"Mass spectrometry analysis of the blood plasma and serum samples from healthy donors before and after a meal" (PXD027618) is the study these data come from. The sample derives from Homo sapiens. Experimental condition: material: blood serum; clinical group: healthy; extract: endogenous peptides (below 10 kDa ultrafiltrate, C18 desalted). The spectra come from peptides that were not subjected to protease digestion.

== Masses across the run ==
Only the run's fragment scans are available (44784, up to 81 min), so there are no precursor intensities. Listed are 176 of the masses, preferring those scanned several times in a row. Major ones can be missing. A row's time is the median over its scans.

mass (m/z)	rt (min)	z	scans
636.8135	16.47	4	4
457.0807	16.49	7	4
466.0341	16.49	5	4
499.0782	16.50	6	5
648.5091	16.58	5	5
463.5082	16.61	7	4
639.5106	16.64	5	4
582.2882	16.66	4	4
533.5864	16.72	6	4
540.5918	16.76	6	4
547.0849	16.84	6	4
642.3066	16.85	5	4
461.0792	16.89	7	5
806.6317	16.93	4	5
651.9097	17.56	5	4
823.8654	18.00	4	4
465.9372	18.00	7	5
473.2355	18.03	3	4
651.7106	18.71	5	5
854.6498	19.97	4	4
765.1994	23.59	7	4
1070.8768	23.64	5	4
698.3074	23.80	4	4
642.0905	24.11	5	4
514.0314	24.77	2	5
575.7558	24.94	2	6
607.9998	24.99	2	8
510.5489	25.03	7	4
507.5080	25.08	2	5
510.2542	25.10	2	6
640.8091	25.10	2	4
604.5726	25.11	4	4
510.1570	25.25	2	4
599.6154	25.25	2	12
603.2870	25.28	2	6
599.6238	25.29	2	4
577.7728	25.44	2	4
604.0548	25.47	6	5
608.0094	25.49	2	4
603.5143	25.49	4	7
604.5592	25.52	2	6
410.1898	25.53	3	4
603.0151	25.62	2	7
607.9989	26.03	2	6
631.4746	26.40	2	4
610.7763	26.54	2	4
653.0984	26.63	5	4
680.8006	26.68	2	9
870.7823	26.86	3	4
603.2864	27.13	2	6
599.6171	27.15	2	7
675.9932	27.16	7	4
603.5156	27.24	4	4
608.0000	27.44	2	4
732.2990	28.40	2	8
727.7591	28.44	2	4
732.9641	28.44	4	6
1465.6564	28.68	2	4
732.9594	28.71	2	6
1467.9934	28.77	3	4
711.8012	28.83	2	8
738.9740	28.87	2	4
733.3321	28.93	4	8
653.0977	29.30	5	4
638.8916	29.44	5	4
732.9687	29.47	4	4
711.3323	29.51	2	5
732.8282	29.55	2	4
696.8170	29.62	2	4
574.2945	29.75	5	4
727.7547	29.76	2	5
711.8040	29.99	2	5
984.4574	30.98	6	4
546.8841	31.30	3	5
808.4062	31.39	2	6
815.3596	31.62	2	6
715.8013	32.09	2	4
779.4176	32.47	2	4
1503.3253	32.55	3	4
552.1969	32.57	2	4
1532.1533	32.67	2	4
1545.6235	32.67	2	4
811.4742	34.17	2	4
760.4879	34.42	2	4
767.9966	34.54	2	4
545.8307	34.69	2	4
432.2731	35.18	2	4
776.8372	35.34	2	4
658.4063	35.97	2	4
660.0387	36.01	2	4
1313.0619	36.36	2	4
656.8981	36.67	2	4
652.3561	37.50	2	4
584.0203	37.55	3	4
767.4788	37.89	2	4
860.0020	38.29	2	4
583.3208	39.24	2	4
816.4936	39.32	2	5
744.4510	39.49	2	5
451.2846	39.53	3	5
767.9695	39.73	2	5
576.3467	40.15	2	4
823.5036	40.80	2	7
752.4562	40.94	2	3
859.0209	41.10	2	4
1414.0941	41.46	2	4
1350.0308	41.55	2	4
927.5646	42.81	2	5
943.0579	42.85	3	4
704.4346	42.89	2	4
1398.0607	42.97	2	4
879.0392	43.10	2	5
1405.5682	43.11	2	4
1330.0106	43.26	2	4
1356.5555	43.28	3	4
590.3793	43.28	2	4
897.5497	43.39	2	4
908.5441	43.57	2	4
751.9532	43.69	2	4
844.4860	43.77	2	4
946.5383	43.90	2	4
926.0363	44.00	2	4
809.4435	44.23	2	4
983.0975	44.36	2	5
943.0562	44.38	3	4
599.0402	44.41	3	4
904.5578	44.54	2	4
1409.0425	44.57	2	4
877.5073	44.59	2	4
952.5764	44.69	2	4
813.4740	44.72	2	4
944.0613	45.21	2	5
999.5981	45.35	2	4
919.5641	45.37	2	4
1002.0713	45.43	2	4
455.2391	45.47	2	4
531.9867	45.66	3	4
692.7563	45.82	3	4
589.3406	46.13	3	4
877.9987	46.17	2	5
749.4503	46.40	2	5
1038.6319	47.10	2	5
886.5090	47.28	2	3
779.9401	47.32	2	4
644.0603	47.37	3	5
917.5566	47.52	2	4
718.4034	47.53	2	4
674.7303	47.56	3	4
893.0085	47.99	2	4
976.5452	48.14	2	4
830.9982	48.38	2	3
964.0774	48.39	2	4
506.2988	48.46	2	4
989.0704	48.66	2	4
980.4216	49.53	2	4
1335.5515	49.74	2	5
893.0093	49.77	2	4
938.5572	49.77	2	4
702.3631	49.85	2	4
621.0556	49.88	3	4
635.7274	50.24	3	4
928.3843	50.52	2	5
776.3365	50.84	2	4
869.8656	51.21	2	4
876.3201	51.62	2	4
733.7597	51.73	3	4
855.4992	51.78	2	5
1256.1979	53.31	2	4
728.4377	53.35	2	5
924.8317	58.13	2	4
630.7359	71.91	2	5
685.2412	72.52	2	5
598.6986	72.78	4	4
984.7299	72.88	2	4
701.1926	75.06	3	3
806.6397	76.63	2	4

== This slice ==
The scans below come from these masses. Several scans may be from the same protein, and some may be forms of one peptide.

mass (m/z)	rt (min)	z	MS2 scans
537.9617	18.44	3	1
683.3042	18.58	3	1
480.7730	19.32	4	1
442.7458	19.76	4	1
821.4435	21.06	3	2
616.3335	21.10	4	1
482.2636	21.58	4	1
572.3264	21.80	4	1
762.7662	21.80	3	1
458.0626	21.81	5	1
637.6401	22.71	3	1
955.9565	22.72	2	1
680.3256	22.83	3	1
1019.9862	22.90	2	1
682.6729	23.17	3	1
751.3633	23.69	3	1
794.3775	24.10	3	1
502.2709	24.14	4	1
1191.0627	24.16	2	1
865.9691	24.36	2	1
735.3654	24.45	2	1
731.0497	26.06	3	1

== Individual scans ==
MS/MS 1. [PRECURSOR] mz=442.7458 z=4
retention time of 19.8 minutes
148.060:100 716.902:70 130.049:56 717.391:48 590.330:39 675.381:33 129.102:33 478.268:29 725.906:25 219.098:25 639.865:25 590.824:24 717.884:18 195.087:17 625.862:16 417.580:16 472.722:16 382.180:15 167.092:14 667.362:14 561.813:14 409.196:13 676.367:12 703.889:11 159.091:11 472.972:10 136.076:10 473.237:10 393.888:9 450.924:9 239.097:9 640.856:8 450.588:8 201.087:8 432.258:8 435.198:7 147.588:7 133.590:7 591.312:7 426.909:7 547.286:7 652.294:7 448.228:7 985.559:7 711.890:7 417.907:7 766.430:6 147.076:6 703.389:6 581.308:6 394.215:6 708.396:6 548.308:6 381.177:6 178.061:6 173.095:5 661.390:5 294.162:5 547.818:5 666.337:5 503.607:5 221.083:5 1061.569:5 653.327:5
ID: VGSKTKEGVVHGVATVAE
Confidence: 0.99
Annotation: a2 = 129.102, y1-H2O = 130.049, y1 = 148.060, int HG-CO = 167.092, int HG = 195.087, y2-H2O = 201.087, y2 = 219.098, b12 3+ = 393.888, b8 2+ = 394.215, b13 3+ = 426.909, b14 3+ = 450.588, b14 3+ M+1 = 450.924, b11 2+ = 561.813, b12 2+ = 590.330, b13 2+ = 639.865, b14 2+ = 675.381, b15-H2O 2+ = 716.902, b15-NH3 2+ = 717.391, b15 2+ = 725.906, b16-H2O 2+ = 766.430, b10 = 985.559

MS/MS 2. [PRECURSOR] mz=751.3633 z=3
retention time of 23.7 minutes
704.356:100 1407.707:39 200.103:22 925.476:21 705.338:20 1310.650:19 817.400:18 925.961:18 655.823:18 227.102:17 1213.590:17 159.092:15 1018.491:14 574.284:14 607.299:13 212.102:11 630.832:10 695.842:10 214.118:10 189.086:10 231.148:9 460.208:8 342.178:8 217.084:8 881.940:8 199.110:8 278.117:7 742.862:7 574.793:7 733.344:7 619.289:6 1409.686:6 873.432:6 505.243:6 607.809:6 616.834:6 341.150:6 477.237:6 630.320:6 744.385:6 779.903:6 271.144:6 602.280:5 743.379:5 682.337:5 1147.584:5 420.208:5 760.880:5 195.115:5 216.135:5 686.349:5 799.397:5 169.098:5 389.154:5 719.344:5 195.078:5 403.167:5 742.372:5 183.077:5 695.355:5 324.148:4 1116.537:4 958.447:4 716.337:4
ID: AAAQYNPEPPPPRTHYSNIE
Confidence: 0.99
Annotation: int PP = 195.115, int PE-CO = 199.110, int AQ = 200.103, int NP = 212.102, b3 = 214.118, int PE = 227.102, b4 = 342.178, b5 = 505.243, y10 2+ = 607.299, b6 = 619.289, y11 2+ = 655.823, b13-H2O 2+ = 686.349, b13 2+ = 695.355, y12-NH3 2+ = 695.842, y12 2+ = 704.356, b7 = 716.337, y14 2+ = 817.400, y9 = 1116.537, y10 = 1213.590, y11 = 1310.650, y12 = 1407.707

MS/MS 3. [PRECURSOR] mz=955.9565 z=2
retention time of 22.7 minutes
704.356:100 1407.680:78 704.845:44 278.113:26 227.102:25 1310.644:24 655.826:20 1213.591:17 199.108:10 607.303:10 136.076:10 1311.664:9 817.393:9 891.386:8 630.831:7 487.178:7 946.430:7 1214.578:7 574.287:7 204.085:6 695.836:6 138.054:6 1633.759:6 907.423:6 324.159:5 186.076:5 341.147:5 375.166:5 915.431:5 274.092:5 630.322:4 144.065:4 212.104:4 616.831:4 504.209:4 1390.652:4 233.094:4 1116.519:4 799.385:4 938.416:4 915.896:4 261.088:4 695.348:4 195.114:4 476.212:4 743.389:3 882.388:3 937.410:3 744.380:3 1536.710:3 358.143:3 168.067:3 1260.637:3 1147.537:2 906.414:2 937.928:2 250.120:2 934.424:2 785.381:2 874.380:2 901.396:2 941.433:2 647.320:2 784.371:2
Relative to scan 2, the neutral mass is about 341.17 Da lighter. Shared peaks include that scan's y10, y10 2+, y11, y11 2+, y12, y12 2+ and y14 2+. Shifted by that mass: scan 2's b6 to 278.113 (b2 here), b7 to 375.166 (b3 here).
ID: YNPEPPPPRTHYSNIE
Confidence: 0.90
Annotation: immonium Y = 136.076, int PP = 195.114, int PE-CO = 199.108, int NP = 212.104, int PE = 227.102, a2 = 250.120, b2-NH3 = 261.088, b2 = 278.113, int NPE = 341.147, b3-NH3 = 358.143, b3 = 375.166, a4 = 476.212, b4-NH3 = 487.178, b4 = 504.209, y10 2+ = 607.303, y11-NH3 2+ = 647.320, y11 2+ = 655.826, y12-H2O 2+ = 695.348, y12-NH3 2+ = 695.836, y12 2+ = 704.356, y14 2+ = 817.393, y10 = 1213.591, y11 = 1310.644, y12-NH3 = 1390.652, y12 = 1407.680, b13 = 1536.710, b14-NH3 = 1633.759

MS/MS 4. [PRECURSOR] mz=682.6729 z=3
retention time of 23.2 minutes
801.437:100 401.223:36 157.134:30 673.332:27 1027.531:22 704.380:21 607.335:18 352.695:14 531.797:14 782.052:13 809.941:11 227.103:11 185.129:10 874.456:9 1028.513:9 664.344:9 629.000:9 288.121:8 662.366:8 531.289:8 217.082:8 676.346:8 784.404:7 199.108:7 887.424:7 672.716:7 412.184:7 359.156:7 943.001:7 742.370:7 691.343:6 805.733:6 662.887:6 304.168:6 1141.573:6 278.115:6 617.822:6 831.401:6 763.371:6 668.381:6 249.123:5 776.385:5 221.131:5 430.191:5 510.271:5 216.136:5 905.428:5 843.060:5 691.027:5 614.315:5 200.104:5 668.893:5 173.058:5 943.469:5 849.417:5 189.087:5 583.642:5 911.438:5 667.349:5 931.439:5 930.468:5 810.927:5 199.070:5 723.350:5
ID: AISEAAAQYNPEPPPPRTH
Confidence: 0.99
Annotation: a2 = 157.134, b2 = 185.129, int SE-CO = 189.087, int SE-H2O = 199.070, int PE-CO = 199.108, int AQ = 200.104, int SE = 217.082, int PE = 227.103, int SEA = 288.121, y5 2+ = 304.168, y6 2+ = 352.695, int SEAA = 359.156, y7 2+ = 401.223, y4 = 510.271, y5 = 607.335, b7 = 614.315, y6 = 704.380, b8 = 742.370, y7-NH3 = 784.404, y7 = 801.437, b9-H2O = 887.424, b9 = 905.428, y8 = 930.468, y17 2+ = 931.439, y9 = 1027.531, y10 = 1141.573

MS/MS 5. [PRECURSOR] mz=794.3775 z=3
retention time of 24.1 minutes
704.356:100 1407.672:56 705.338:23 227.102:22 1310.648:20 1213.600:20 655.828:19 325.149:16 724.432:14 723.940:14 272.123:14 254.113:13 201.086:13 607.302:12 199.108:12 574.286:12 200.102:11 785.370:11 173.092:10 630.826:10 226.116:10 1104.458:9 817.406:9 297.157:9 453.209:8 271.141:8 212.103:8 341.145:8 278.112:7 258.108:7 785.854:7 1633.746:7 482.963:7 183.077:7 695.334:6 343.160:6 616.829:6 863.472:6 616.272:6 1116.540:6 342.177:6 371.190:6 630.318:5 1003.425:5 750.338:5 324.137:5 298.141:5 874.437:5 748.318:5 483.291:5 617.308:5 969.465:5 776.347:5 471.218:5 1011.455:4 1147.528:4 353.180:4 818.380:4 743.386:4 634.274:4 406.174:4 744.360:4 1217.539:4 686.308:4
Relative to scan 2, the neutral mass is about 129.04 Da heavier. Shared peaks include scan 2's y9, y10, y10 2+, y11, y11 2+, y12 2+ and y14 2+. Shifted by that mass: scan 2's b3 to 343.160 (b4 here), b4 to 471.218 (b5 here), b5 to 634.274 (b6 here), b6 to 748.318 (b7 here).
ID: EAAAQYNPEPPPPRTHYSNIE
Confidence: 0.99
Annotation: a2 = 173.092, b2-H2O = 183.077, int PE-CO = 199.108, int AQ = 200.102, b2 = 201.086, int NP = 212.103, int PE = 227.102, b3-H2O = 254.113, int AAQ = 271.141, b3 = 272.123, int YN = 278.112, b4-H2O = 325.149, int NPE = 341.145, int AAAQ = 342.177, b4 = 343.160, int QYN = 406.174, b5-H2O = 453.209, b5 = 471.218, y10 2+ = 607.302, b6-H2O = 616.272, b6 = 634.274, y11 2+ = 655.828, y12 2+ = 704.356, b7 = 748.318, y14 2+ = 817.406, y15 2+ = 874.437, y17-NH3 2+ = 1011.455, y9 = 1116.540, y10 = 1213.600, y11 = 1310.648

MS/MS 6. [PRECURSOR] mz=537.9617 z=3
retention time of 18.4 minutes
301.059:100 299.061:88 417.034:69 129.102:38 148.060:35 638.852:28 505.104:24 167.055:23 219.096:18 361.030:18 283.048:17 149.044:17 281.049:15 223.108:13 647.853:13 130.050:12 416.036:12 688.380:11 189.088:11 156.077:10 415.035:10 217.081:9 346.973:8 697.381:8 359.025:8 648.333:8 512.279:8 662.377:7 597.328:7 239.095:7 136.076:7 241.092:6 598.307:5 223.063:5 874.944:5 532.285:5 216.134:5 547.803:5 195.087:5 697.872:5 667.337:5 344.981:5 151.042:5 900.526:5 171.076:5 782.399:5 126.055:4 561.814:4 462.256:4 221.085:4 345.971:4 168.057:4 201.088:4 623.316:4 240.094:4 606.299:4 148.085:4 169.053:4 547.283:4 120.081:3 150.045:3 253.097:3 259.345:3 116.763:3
Against scan 1, the neutral mass is about 156.09 Da lighter. The peaks in common include that scan's y1 and y2. Shifted by that mass, divided by the ion's charge: scan 1's b12 2+ to 512.279 (b10 2+ here), b13 2+ to 561.814 (b11 2+ here), b14 2+ to 597.328 (b12 2+ here), b15 2+ to 647.853 (b13 2+ here).
ID: SKTKEGVVHGVATVAE
Confidence: 0.90
Annotation: y1-H2O = 130.050, y1 = 148.060, y2-H2O = 201.088, b2 = 216.134, y2 = 219.096, b10 2+ = 512.279, parent-NH3 3+ = 532.285, b11 2+ = 561.814, b12 2+ = 597.328, b13-H2O 2+ = 638.852, b13 2+ = 647.853, b14-H2O 2+ = 688.380, b14 2+ = 697.381

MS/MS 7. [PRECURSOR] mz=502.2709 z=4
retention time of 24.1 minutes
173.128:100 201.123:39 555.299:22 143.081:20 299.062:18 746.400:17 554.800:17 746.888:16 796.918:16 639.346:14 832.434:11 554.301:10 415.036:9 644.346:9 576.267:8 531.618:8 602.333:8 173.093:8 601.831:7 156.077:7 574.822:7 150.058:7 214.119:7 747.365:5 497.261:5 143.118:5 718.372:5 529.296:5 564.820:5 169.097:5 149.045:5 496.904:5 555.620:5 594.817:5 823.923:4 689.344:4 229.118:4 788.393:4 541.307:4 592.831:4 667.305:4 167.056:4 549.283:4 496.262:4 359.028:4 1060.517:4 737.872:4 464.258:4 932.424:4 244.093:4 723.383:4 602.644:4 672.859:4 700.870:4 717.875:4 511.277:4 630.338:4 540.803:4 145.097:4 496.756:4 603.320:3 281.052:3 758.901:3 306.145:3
ID: SIAAATGFVKKDQLGKNEE
Confidence: 0.99
Annotation: int AA = 143.081, int AT-CO = 145.097, int AT = 173.093, a2 = 173.128, b2 = 201.123, int AAA = 214.119, int DQ = 244.093, int TGF = 306.145, b11-NH3 2+ = 529.296, y14 3+ = 531.618, b7-H2O = 554.301, y15 3+ = 555.299, y5 = 576.267, y10 2+ = 594.817, y17 3+ = 602.644, y11 2+ = 644.346, y6 = 689.344, y12 2+ = 717.875, y12 2+ M+1 = 718.372, y13-NH3 2+ = 737.872, y13 2+ = 746.400, y14-NH3 2+ = 788.393, y14 2+ = 796.918, y15-NH3 2+ = 823.923, y15 2+ = 832.434, y8 = 932.424, y9 = 1060.517

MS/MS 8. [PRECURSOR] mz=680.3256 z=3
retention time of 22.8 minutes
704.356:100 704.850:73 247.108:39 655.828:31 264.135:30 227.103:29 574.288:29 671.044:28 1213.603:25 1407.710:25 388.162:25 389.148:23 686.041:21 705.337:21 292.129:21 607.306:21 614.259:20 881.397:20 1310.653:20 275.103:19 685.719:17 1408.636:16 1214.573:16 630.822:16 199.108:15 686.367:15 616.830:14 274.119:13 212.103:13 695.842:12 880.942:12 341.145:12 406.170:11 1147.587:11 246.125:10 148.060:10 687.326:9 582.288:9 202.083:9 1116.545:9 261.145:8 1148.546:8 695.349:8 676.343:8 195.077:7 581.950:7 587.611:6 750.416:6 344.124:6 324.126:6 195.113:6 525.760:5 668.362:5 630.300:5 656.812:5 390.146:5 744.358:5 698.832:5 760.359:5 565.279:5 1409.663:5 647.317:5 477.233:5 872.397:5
Against scan 3, this peptide measures about 128.06 Da heavier. Shared peaks include that scan's y10, y10 2+, y11, y11 2+, y12 and y12 2+. Shifted by that mass: scan 3's b2 to 406.170 (b3 here).
ID: QYNPEPPPPRTHYSNIE
Confidence: 0.99
Annotation: y1 = 148.060, int PP = 195.113, int PE-CO = 199.108, int SN = 202.083, int NP = 212.103, int PE = 227.103, y2 = 261.145, a2 = 264.135, b2-H2O = 274.119, b2-NH3 = 275.103, b2 = 292.129, int NPE = 341.145, b3-H2O = 388.162, b3-NH3 = 389.148, b3 = 406.170, y10 2+ = 607.306, b5-H2O = 614.259, y11-NH3 2+ = 647.317, y11 2+ = 655.828, y12-H2O 2+ = 695.349, y12-NH3 2+ = 695.842, b12-H2O 2+ = 698.832, y12 2+ = 704.356, y13-NH3 2+ = 760.359, b15-NH3 2+ = 881.397, y9 = 1116.545, y10 = 1213.603, y11 = 1310.653, y12 = 1407.710

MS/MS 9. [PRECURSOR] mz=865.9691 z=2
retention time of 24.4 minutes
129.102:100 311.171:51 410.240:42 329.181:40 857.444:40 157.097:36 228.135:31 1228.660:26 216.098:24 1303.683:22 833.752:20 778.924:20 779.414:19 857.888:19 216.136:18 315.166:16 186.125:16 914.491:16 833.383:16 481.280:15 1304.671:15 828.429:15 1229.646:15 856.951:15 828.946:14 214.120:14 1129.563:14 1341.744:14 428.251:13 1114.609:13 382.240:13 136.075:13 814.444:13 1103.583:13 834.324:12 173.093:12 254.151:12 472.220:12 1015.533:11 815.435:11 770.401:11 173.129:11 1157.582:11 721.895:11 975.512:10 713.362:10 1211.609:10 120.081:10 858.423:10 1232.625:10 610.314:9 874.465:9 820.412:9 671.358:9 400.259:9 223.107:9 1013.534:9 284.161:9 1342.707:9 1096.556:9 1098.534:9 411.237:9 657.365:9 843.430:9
ID: GVATVAEKTKEQVTNVG
Confidence: 0.99
Annotation: a2 = 129.102, b2 = 157.097, int AT = 173.093, int NV-CO = 186.125, int NV = 214.120, int TN = 216.098, b3 = 228.135, b4-H2O = 311.171, int VTN = 315.166, b4 = 329.181, a5 = 400.259, b5-H2O = 410.240, b5 = 428.251, b6-H2O = 481.280, b7-H2O = 610.314, b14 2+ = 721.895, b15-NH3 2+ = 770.401, b15 2+ = 778.924, y15-NH3 2+ = 779.414, y16-NH3 2+ = 828.946, parent-NH3 2+ = 857.444, y8 = 874.465, y9 = 975.512, b11 = 1114.609, y12 = 1303.683, b13 = 1341.744

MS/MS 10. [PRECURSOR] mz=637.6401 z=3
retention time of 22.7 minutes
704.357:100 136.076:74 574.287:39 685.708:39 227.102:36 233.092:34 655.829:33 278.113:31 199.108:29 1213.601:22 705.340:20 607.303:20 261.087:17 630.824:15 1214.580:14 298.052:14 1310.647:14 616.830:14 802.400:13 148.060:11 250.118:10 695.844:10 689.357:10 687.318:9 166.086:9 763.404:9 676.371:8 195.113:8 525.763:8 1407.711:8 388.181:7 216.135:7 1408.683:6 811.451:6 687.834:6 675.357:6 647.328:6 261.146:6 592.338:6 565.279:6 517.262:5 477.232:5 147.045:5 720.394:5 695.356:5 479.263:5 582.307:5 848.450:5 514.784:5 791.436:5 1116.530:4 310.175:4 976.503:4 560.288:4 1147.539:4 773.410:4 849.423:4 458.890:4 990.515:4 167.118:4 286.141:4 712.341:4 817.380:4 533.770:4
The same neutral mass as scan 3, in a different charge state and at about the same time. Recurring here: that scan's b2, y10, y10 2+, y11, y11 2+, y12 and y12 2+.
ID: YNPEPPPPRTHYSNIE
Confidence: 0.90
Annotation: immonium Y = 136.076, y1 = 148.060, int PP-CO = 167.118, int PP = 195.113, int PE-CO = 199.108, int PE = 227.102, a2 = 250.118, b2-NH3 = 261.087, y2 = 261.146, b2 = 278.113, y10 2+ = 607.303, y11 2+ = 655.829, y12-H2O 2+ = 695.356, y12-NH3 2+ = 695.844, y12 2+ = 704.357, b14-NH3 2+ = 817.380, y9 = 1116.530, y10 = 1213.601, y11 = 1310.647, y12 = 1407.711

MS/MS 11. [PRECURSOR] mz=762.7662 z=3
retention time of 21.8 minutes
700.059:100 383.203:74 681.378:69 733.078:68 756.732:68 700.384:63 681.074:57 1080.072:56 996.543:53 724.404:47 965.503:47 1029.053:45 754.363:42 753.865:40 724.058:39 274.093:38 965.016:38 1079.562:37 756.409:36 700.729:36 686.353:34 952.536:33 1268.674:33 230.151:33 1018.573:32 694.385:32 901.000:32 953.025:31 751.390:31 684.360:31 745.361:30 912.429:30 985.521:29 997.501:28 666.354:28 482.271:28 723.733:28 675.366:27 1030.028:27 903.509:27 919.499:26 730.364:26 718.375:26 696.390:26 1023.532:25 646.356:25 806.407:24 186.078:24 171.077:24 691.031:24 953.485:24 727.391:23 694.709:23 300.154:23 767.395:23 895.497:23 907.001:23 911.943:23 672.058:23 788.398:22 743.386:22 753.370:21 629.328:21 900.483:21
ID: KTKEGVLYVGSKTKEGVVHGVA
Confidence: 0.90
Annotation: b2 = 230.151, y4 = 383.203, y5 = 482.271, y14-H2O 2+ = 675.366, b13 2+ = 696.390, y8 = 767.395, y9 = 895.497, y18 2+ = 900.483, b8 = 919.499, b18 2+ = 952.536, y19 2+ = 965.016, y10 = 996.543, b9 = 1018.573, y20 2+ = 1029.053, y13 = 1268.674

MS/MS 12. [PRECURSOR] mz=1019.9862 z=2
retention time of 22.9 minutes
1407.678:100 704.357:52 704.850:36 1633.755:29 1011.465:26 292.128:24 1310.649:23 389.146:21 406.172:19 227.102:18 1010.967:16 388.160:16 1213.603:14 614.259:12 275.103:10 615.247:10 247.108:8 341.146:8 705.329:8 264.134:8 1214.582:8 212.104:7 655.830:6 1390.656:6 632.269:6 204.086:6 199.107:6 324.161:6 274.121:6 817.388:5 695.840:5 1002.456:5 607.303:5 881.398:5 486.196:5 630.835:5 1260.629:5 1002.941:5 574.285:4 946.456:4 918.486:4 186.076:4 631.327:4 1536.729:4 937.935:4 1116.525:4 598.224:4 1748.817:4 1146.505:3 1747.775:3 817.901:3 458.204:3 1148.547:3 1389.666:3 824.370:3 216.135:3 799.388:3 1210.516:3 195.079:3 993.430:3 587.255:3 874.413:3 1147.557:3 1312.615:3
Same neutral mass as scan 8, at another charge and at about the same time. Recurring here: scan 8's b2, b3, y9, y10, y10 2+, y11, y11 2+ and y12 2+.
ID: QYNPEPPPPRTHYSNIE
Confidence: 0.99
Annotation: int PE-CO = 199.107, int NP = 212.104, int PE = 227.102, a2 = 264.134, b2-H2O = 274.121, b2-NH3 = 275.103, b2 = 292.128, int NPE = 341.146, b3-H2O = 388.160, b3-NH3 = 389.146, b3 = 406.172, b4-NH3 = 486.196, y10 2+ = 607.303, b5-H2O = 614.259, b5-NH3 = 615.247, b5 = 632.269, y11 2+ = 655.830, y12-NH3 2+ = 695.840, y12 2+ = 704.357, y14 2+ = 817.388, b14-NH3 2+ = 824.370, y15 2+ = 874.413, b15-NH3 2+ = 881.398, b16-NH3 2+ = 937.935, b16 2+ = 946.456, b9-H2O = 1002.456, parent-H2O 2+ = 1010.967, parent-NH3 2+ = 1011.465, y9 = 1116.525, y10 = 1213.603, y11 = 1310.649, y12-H2O = 1389.666, y12-NH3 = 1390.656, y12 = 1407.678, y13 = 1536.729

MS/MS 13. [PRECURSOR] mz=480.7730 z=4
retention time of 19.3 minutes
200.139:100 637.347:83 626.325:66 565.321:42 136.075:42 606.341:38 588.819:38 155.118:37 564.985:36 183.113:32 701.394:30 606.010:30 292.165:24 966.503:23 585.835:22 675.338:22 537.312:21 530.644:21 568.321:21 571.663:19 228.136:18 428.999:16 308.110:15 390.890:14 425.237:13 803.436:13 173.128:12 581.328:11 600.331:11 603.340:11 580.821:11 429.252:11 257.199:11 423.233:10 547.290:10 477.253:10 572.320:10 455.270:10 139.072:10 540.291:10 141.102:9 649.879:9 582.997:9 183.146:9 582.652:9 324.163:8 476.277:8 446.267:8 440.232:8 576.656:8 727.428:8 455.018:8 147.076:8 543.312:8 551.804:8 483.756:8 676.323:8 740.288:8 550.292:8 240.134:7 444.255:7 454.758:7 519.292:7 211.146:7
ID: NIYKKPPIYKQRESVG
Confidence: 0.99
Annotation: immonium Y = 136.075, a2 = 200.139, b2 = 228.136, int KK = 257.199, int YK = 292.165, y11 3+ = 425.237, parent-H2O 4+ = 476.277, y8 2+ = 483.756, b4 = 519.292, y9 2+ = 540.291, y5 = 547.290, y14 3+ = 564.985, y14 3+ M+1 = 565.321, b14 3+ = 582.652, y10 2+ = 588.819, y11 2+ = 637.347, y6 = 675.338, y12 2+ = 701.394, b6-NH3 = 727.428, y7 = 803.436, y8 = 966.503

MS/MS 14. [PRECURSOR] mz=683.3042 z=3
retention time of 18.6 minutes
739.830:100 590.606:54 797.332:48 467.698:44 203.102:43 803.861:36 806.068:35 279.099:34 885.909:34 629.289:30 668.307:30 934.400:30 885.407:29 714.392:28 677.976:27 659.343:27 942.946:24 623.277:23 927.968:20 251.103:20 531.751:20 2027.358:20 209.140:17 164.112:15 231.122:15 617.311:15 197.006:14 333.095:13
ID: YDYKGETEKHESQRDY
Confidence: 0.90
Annotation: a2 = 251.103, b2 = 279.099, y7 2+ = 467.698, y8 2+ = 531.751, y14 3+ = 590.606, y5 = 668.307, y12 2+ = 739.830, y6 = 797.332, y13 2+ = 803.861, y14 2+ = 885.407, y14 2+ M+1 = 885.909, y7 = 934.400

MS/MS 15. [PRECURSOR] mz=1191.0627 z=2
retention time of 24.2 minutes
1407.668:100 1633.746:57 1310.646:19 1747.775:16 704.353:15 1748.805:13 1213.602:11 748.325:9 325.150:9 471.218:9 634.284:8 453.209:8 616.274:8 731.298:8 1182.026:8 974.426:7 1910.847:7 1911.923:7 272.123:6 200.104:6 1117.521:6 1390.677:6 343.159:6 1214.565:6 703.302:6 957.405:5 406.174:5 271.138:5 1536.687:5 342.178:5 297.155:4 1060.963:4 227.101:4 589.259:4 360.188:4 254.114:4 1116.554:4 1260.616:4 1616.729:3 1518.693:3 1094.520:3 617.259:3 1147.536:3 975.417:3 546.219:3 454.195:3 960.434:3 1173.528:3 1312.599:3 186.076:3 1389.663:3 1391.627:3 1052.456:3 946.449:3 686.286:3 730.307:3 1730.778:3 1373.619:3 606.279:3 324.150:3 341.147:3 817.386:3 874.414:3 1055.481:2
Same neutral mass as scan 5, in a different charge state and at about the same time. The peaks in common include that scan's b4, b5, b6, b7, y9, y10, y11 and y12 2+.
ID: EAAAQYNPEPPPPRTHYSNIE
Confidence: 0.99
Annotation: b3-H2O = 254.114, int AAQ = 271.138, b3 = 272.123, b4-H2O = 325.150, int NPE = 341.147, int AAAQ = 342.178, b4 = 343.159, int QYN = 406.174, b5-H2O = 453.209, b5-NH3 = 454.195, b5 = 471.218, b6-H2O = 616.274, b6-NH3 = 617.259, b6 = 634.284, y12 2+ = 704.353, b7-H2O = 730.307, b7-NH3 = 731.298, b7 = 748.325, y14 2+ = 817.386, y15 2+ = 874.414, b9-NH3 = 957.405, b9 = 974.426, y9 = 1116.554, b20 2+ = 1117.521, y10 = 1213.602, y11 = 1310.646, y12-NH3 = 1390.677

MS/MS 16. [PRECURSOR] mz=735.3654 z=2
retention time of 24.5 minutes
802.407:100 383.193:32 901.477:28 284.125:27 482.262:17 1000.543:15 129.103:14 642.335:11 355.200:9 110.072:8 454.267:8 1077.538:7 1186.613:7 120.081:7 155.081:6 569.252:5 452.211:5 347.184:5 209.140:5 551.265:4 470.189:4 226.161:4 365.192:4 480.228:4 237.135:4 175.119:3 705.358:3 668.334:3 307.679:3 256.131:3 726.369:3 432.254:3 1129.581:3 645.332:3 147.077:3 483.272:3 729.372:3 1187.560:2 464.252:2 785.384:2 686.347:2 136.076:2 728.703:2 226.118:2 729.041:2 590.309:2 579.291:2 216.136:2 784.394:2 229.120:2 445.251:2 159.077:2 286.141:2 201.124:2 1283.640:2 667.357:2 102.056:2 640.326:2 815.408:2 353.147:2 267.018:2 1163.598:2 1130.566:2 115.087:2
ID: DAPGEVVPSGESGLR
Confidence: 0.99
Annotation: immonium E = 102.056, int PG = 155.081, a2 = 159.077, y1 = 175.119, int EV-CO = 201.124, int APG = 226.118, int EV = 229.120, a3 = 256.131, b3 = 284.125, int GEV = 286.141, int PGEV = 383.193, y4 = 432.254, b5 = 470.189, int PGEVV = 482.262, b6 = 569.252, y13 2+ = 642.335, b7 = 668.334, y7 = 705.358, parent-H2O 2+ = 726.369, y8-H2O = 784.394, y8-NH3 = 785.384, y8 = 802.407, y9 = 901.477, y10 = 1000.543, y11 = 1129.581, y12 = 1186.613, y13 = 1283.640

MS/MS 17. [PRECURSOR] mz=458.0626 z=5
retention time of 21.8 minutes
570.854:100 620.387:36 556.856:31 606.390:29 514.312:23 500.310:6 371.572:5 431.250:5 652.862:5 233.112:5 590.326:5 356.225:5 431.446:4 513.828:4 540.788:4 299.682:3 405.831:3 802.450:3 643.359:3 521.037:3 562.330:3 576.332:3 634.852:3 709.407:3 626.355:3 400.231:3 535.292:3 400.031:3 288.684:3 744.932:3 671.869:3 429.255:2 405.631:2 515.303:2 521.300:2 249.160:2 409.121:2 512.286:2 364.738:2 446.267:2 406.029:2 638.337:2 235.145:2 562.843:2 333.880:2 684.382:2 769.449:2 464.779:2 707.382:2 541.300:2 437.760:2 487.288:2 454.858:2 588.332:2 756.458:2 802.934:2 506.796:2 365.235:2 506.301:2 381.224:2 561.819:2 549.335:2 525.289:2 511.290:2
ID: KTKEGVLYVGSKTKEGVVHGVA
Confidence: 0.60
Annotation: b4-H2O 2+ = 235.145, b4 = 487.288, b6-NH3 = 626.355, y13 2+ = 634.852, y14 2+ = 684.382, b7 = 756.458

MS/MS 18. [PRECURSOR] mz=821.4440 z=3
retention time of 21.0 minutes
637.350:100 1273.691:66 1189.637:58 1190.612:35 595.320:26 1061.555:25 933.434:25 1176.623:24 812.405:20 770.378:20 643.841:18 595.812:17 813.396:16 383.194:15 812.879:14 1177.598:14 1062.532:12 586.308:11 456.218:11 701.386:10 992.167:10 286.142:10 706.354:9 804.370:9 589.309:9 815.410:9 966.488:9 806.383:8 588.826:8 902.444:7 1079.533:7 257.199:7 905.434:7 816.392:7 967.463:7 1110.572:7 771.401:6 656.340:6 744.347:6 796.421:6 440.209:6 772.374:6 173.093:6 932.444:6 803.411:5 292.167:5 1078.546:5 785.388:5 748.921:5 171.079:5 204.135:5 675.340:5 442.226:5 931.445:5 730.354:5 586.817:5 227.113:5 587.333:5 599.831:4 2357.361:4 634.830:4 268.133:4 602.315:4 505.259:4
Compared with scan 13, this peptide measures about 542.25 Da heavier. Shared peaks include that scan's y6, y8, y10 2+, y11 2+ and y12 2+. Shifted by that mass: scan 13's b2 to 770.378 (b7 here), b4 to 1061.555 (b9 here).
ID: SRPDSNIYKKPPIYKQRESVG
Confidence: 0.90
Annotation: b2-NH3 = 227.113, int KK = 257.199, int YK = 292.167, b4 = 456.218, b10-H2O 2+ = 586.308, b10-NH3 2+ = 586.817, y10 2+ = 588.826, b10 2+ = 595.320, b11-H2O 2+ = 634.830, y11 2+ = 637.350, b11 2+ = 643.841, y6 = 675.340, y12 2+ = 701.386, b13 2+ = 748.921, b7 = 770.378, b8 = 933.434, y8 = 966.488, b9 = 1061.555, y10 = 1176.623, b10 = 1189.637, y11 = 1273.691

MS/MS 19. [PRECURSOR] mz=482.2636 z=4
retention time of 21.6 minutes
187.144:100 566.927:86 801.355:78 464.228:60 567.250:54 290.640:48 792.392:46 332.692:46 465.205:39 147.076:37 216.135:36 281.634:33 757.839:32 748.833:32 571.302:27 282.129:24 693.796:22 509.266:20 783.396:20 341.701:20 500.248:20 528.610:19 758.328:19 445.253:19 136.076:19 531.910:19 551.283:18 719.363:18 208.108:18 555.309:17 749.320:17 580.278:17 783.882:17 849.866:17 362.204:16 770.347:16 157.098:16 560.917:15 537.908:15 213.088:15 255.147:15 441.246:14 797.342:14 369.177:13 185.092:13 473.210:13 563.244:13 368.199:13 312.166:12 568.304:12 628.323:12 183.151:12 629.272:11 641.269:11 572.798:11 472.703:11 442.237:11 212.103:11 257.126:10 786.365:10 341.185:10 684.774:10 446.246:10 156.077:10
ID: TIKPDVQKSKEYFSKQ
Confidence: 0.90
Annotation: immonium Y = 136.076, y1 = 147.076, a2 = 187.144, y3 = 362.204, y8-NH3 2+ = 500.248, y4 = 509.266, y13 3+ = 528.610, b14 3+ = 551.283, b5 = 555.309, int PDVQK = 568.304, y14 3+ = 571.302, y9 2+ = 572.798, y10-NH3 2+ = 628.323, y13-H2O 2+ = 783.396, y13-NH3 2+ = 783.882, y13 2+ = 792.392

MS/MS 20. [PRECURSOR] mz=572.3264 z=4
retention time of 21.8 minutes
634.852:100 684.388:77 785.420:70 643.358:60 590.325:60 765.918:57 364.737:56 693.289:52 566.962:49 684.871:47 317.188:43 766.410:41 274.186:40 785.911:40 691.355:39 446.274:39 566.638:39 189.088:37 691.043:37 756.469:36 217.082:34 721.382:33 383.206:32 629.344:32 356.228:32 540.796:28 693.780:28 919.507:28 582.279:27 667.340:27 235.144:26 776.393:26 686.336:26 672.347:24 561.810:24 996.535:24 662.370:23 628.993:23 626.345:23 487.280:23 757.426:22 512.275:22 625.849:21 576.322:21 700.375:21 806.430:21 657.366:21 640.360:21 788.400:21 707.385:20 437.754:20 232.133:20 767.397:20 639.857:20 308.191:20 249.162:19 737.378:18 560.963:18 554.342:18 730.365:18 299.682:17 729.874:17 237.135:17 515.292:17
Same neutral mass as scan 11, in a different charge state and at about the same time. Recurring here: that scan's b8, y4, y8 and y10.
ID: KTKEGVLYVGSKTKEGVVHGVA
Confidence: 0.90
Annotation: b4-H2O 2+ = 235.144, y4 = 383.206, b4 = 487.280, y13-H2O 2+ = 625.849, b6-NH3 = 626.345, y13 2+ = 634.852, y14 2+ = 684.388, b7 = 756.469, y15 2+ = 765.918, y8 = 767.397, b8 = 919.507, y10 = 996.535

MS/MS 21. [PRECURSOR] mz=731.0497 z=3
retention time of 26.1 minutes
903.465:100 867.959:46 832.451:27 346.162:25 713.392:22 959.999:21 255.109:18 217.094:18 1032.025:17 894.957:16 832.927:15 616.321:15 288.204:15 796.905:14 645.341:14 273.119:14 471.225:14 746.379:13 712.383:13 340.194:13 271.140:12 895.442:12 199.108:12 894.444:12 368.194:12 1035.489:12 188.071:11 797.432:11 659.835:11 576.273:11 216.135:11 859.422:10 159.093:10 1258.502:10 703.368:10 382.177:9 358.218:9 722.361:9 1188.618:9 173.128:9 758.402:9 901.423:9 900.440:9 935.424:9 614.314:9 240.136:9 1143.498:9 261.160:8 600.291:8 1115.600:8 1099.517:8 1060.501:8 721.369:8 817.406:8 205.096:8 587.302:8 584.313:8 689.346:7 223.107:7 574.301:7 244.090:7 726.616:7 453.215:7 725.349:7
Relative to scan 7, the neutral mass is about 185.07 Da heavier. The peaks in common include scan 7's y5, y6, y14 2+ and y15 2+.
ID: GAGSIAAATGFVKKDQLGKNEE
Confidence: 0.99
Annotation: b4-H2O = 255.109, b4 = 273.119, b5-H2O = 368.194, y5 = 576.273, y6 = 689.346, y13 2+ = 746.379, y14 2+ = 796.905, y7 = 817.406, y15 2+ = 832.451, y16 2+ = 867.959, y17-NH3 2+ = 894.957, y17 2+ = 903.465, y18 2+ = 959.999, y20 2+ = 1032.025, y10 = 1188.618

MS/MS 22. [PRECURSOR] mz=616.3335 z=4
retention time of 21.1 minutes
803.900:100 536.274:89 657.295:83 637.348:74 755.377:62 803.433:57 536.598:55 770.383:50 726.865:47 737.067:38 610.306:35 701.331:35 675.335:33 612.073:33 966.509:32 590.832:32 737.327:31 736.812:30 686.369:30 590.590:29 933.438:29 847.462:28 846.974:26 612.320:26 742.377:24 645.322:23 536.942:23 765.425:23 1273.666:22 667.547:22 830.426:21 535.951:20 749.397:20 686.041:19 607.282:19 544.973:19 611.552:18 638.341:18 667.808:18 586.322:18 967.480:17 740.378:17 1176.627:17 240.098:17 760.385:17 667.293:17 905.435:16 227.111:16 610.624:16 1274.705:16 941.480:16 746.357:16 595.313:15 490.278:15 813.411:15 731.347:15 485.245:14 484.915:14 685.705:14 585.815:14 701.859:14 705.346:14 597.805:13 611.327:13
The same neutral mass as scan 18, in a different charge state and at about the same time. The peaks in common include scan 18's b7, b8, b10 2+, y6, y8, y10, y11 and y11 2+.
ID: SRPDSNIYKKPPIYKQRESVG
Confidence: 0.90
Annotation: b2-NH3 = 227.111, b10-H2O 2+ = 586.322, b10 2+ = 595.313, parent-NH3 4+ = 612.073, parent-NH3 4+ M+1 = 612.320, y11 2+ = 637.348, b6 = 657.295, y6 = 675.335, a7 = 742.377, b7 = 770.383, y7 = 803.433, y14 2+ = 846.974, b8 = 933.438, y8 = 966.509, y10 = 1176.627, y11 = 1273.666

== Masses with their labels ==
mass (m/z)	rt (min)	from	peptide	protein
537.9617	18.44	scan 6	SKTKEGVVHGVATVAE	SNCA
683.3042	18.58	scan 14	YDYKGETEKHESQRDY	HCLS1
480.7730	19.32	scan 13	NIYKKPPIYKQRESVG	DMTN
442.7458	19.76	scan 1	VGSKTKEGVVHGVATVAE	SNCA
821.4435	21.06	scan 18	SRPDSNIYKKPPIYKQRESVG	DMTN
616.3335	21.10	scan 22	SRPDSNIYKKPPIYKQRESVG	DMTN
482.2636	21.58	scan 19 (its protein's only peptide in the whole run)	TIKPDVQKSKEYFSKQ	PRDX1 (rests on one peptide)
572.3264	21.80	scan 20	KTKEGVLYVGSKTKEGVVHGVA	SNCA
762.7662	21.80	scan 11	KTKEGVLYVGSKTKEGVVHGVA	SNCA
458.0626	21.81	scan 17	KTKEGVLYVGSKTKEGVVHGVA (uncertain)	SNCA, if the peptide is right
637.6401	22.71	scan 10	YNPEPPPPRTHYSNIE	CAPNS1
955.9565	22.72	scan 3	YNPEPPPPRTHYSNIE	CAPNS1
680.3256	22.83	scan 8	QYNPEPPPPRTHYSNIE	CAPNS1
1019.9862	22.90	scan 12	QYNPEPPPPRTHYSNIE	CAPNS1
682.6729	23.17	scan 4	AISEAAAQYNPEPPPPRTH	CAPNS1
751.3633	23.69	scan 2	AAAQYNPEPPPPRTHYSNIE	CAPNS1
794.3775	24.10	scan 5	EAAAQYNPEPPPPRTHYSNIE	CAPNS1
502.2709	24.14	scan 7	SIAAATGFVKKDQLGKNEE	SNCA
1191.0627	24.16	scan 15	EAAAQYNPEPPPPRTHYSNIE	CAPNS1
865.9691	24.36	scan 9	GVATVAEKTKEQVTNVG	SNCA
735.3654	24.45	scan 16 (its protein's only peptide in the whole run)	DAPGEVVPSGESGLR	TMEM40 (rests on one peptide)
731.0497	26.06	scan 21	GAGSIAAATGFVKKDQLGKNEE	SNCA

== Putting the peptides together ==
- Scans 1, 6, 7, 9, 11, 20 and 21: 6 peptides of Alpha-synuclein (SNCA, P37840). These scans cover residues 32-67 and 84-105 of its 140 residues. Scan 17 may belong here too.
- Scans 2, 3, 4, 5, 8, 10, 12 and 15: 5 peptides of Calpain small subunit 1 (CAPNS1, P04632). These scans cover residues 68-91 of its 268 residues.
- Scans 13, 18 and 22: 2 peptides of Dematin (DMTN, Q08495). These scans cover residues 134-154 of its 405 residues.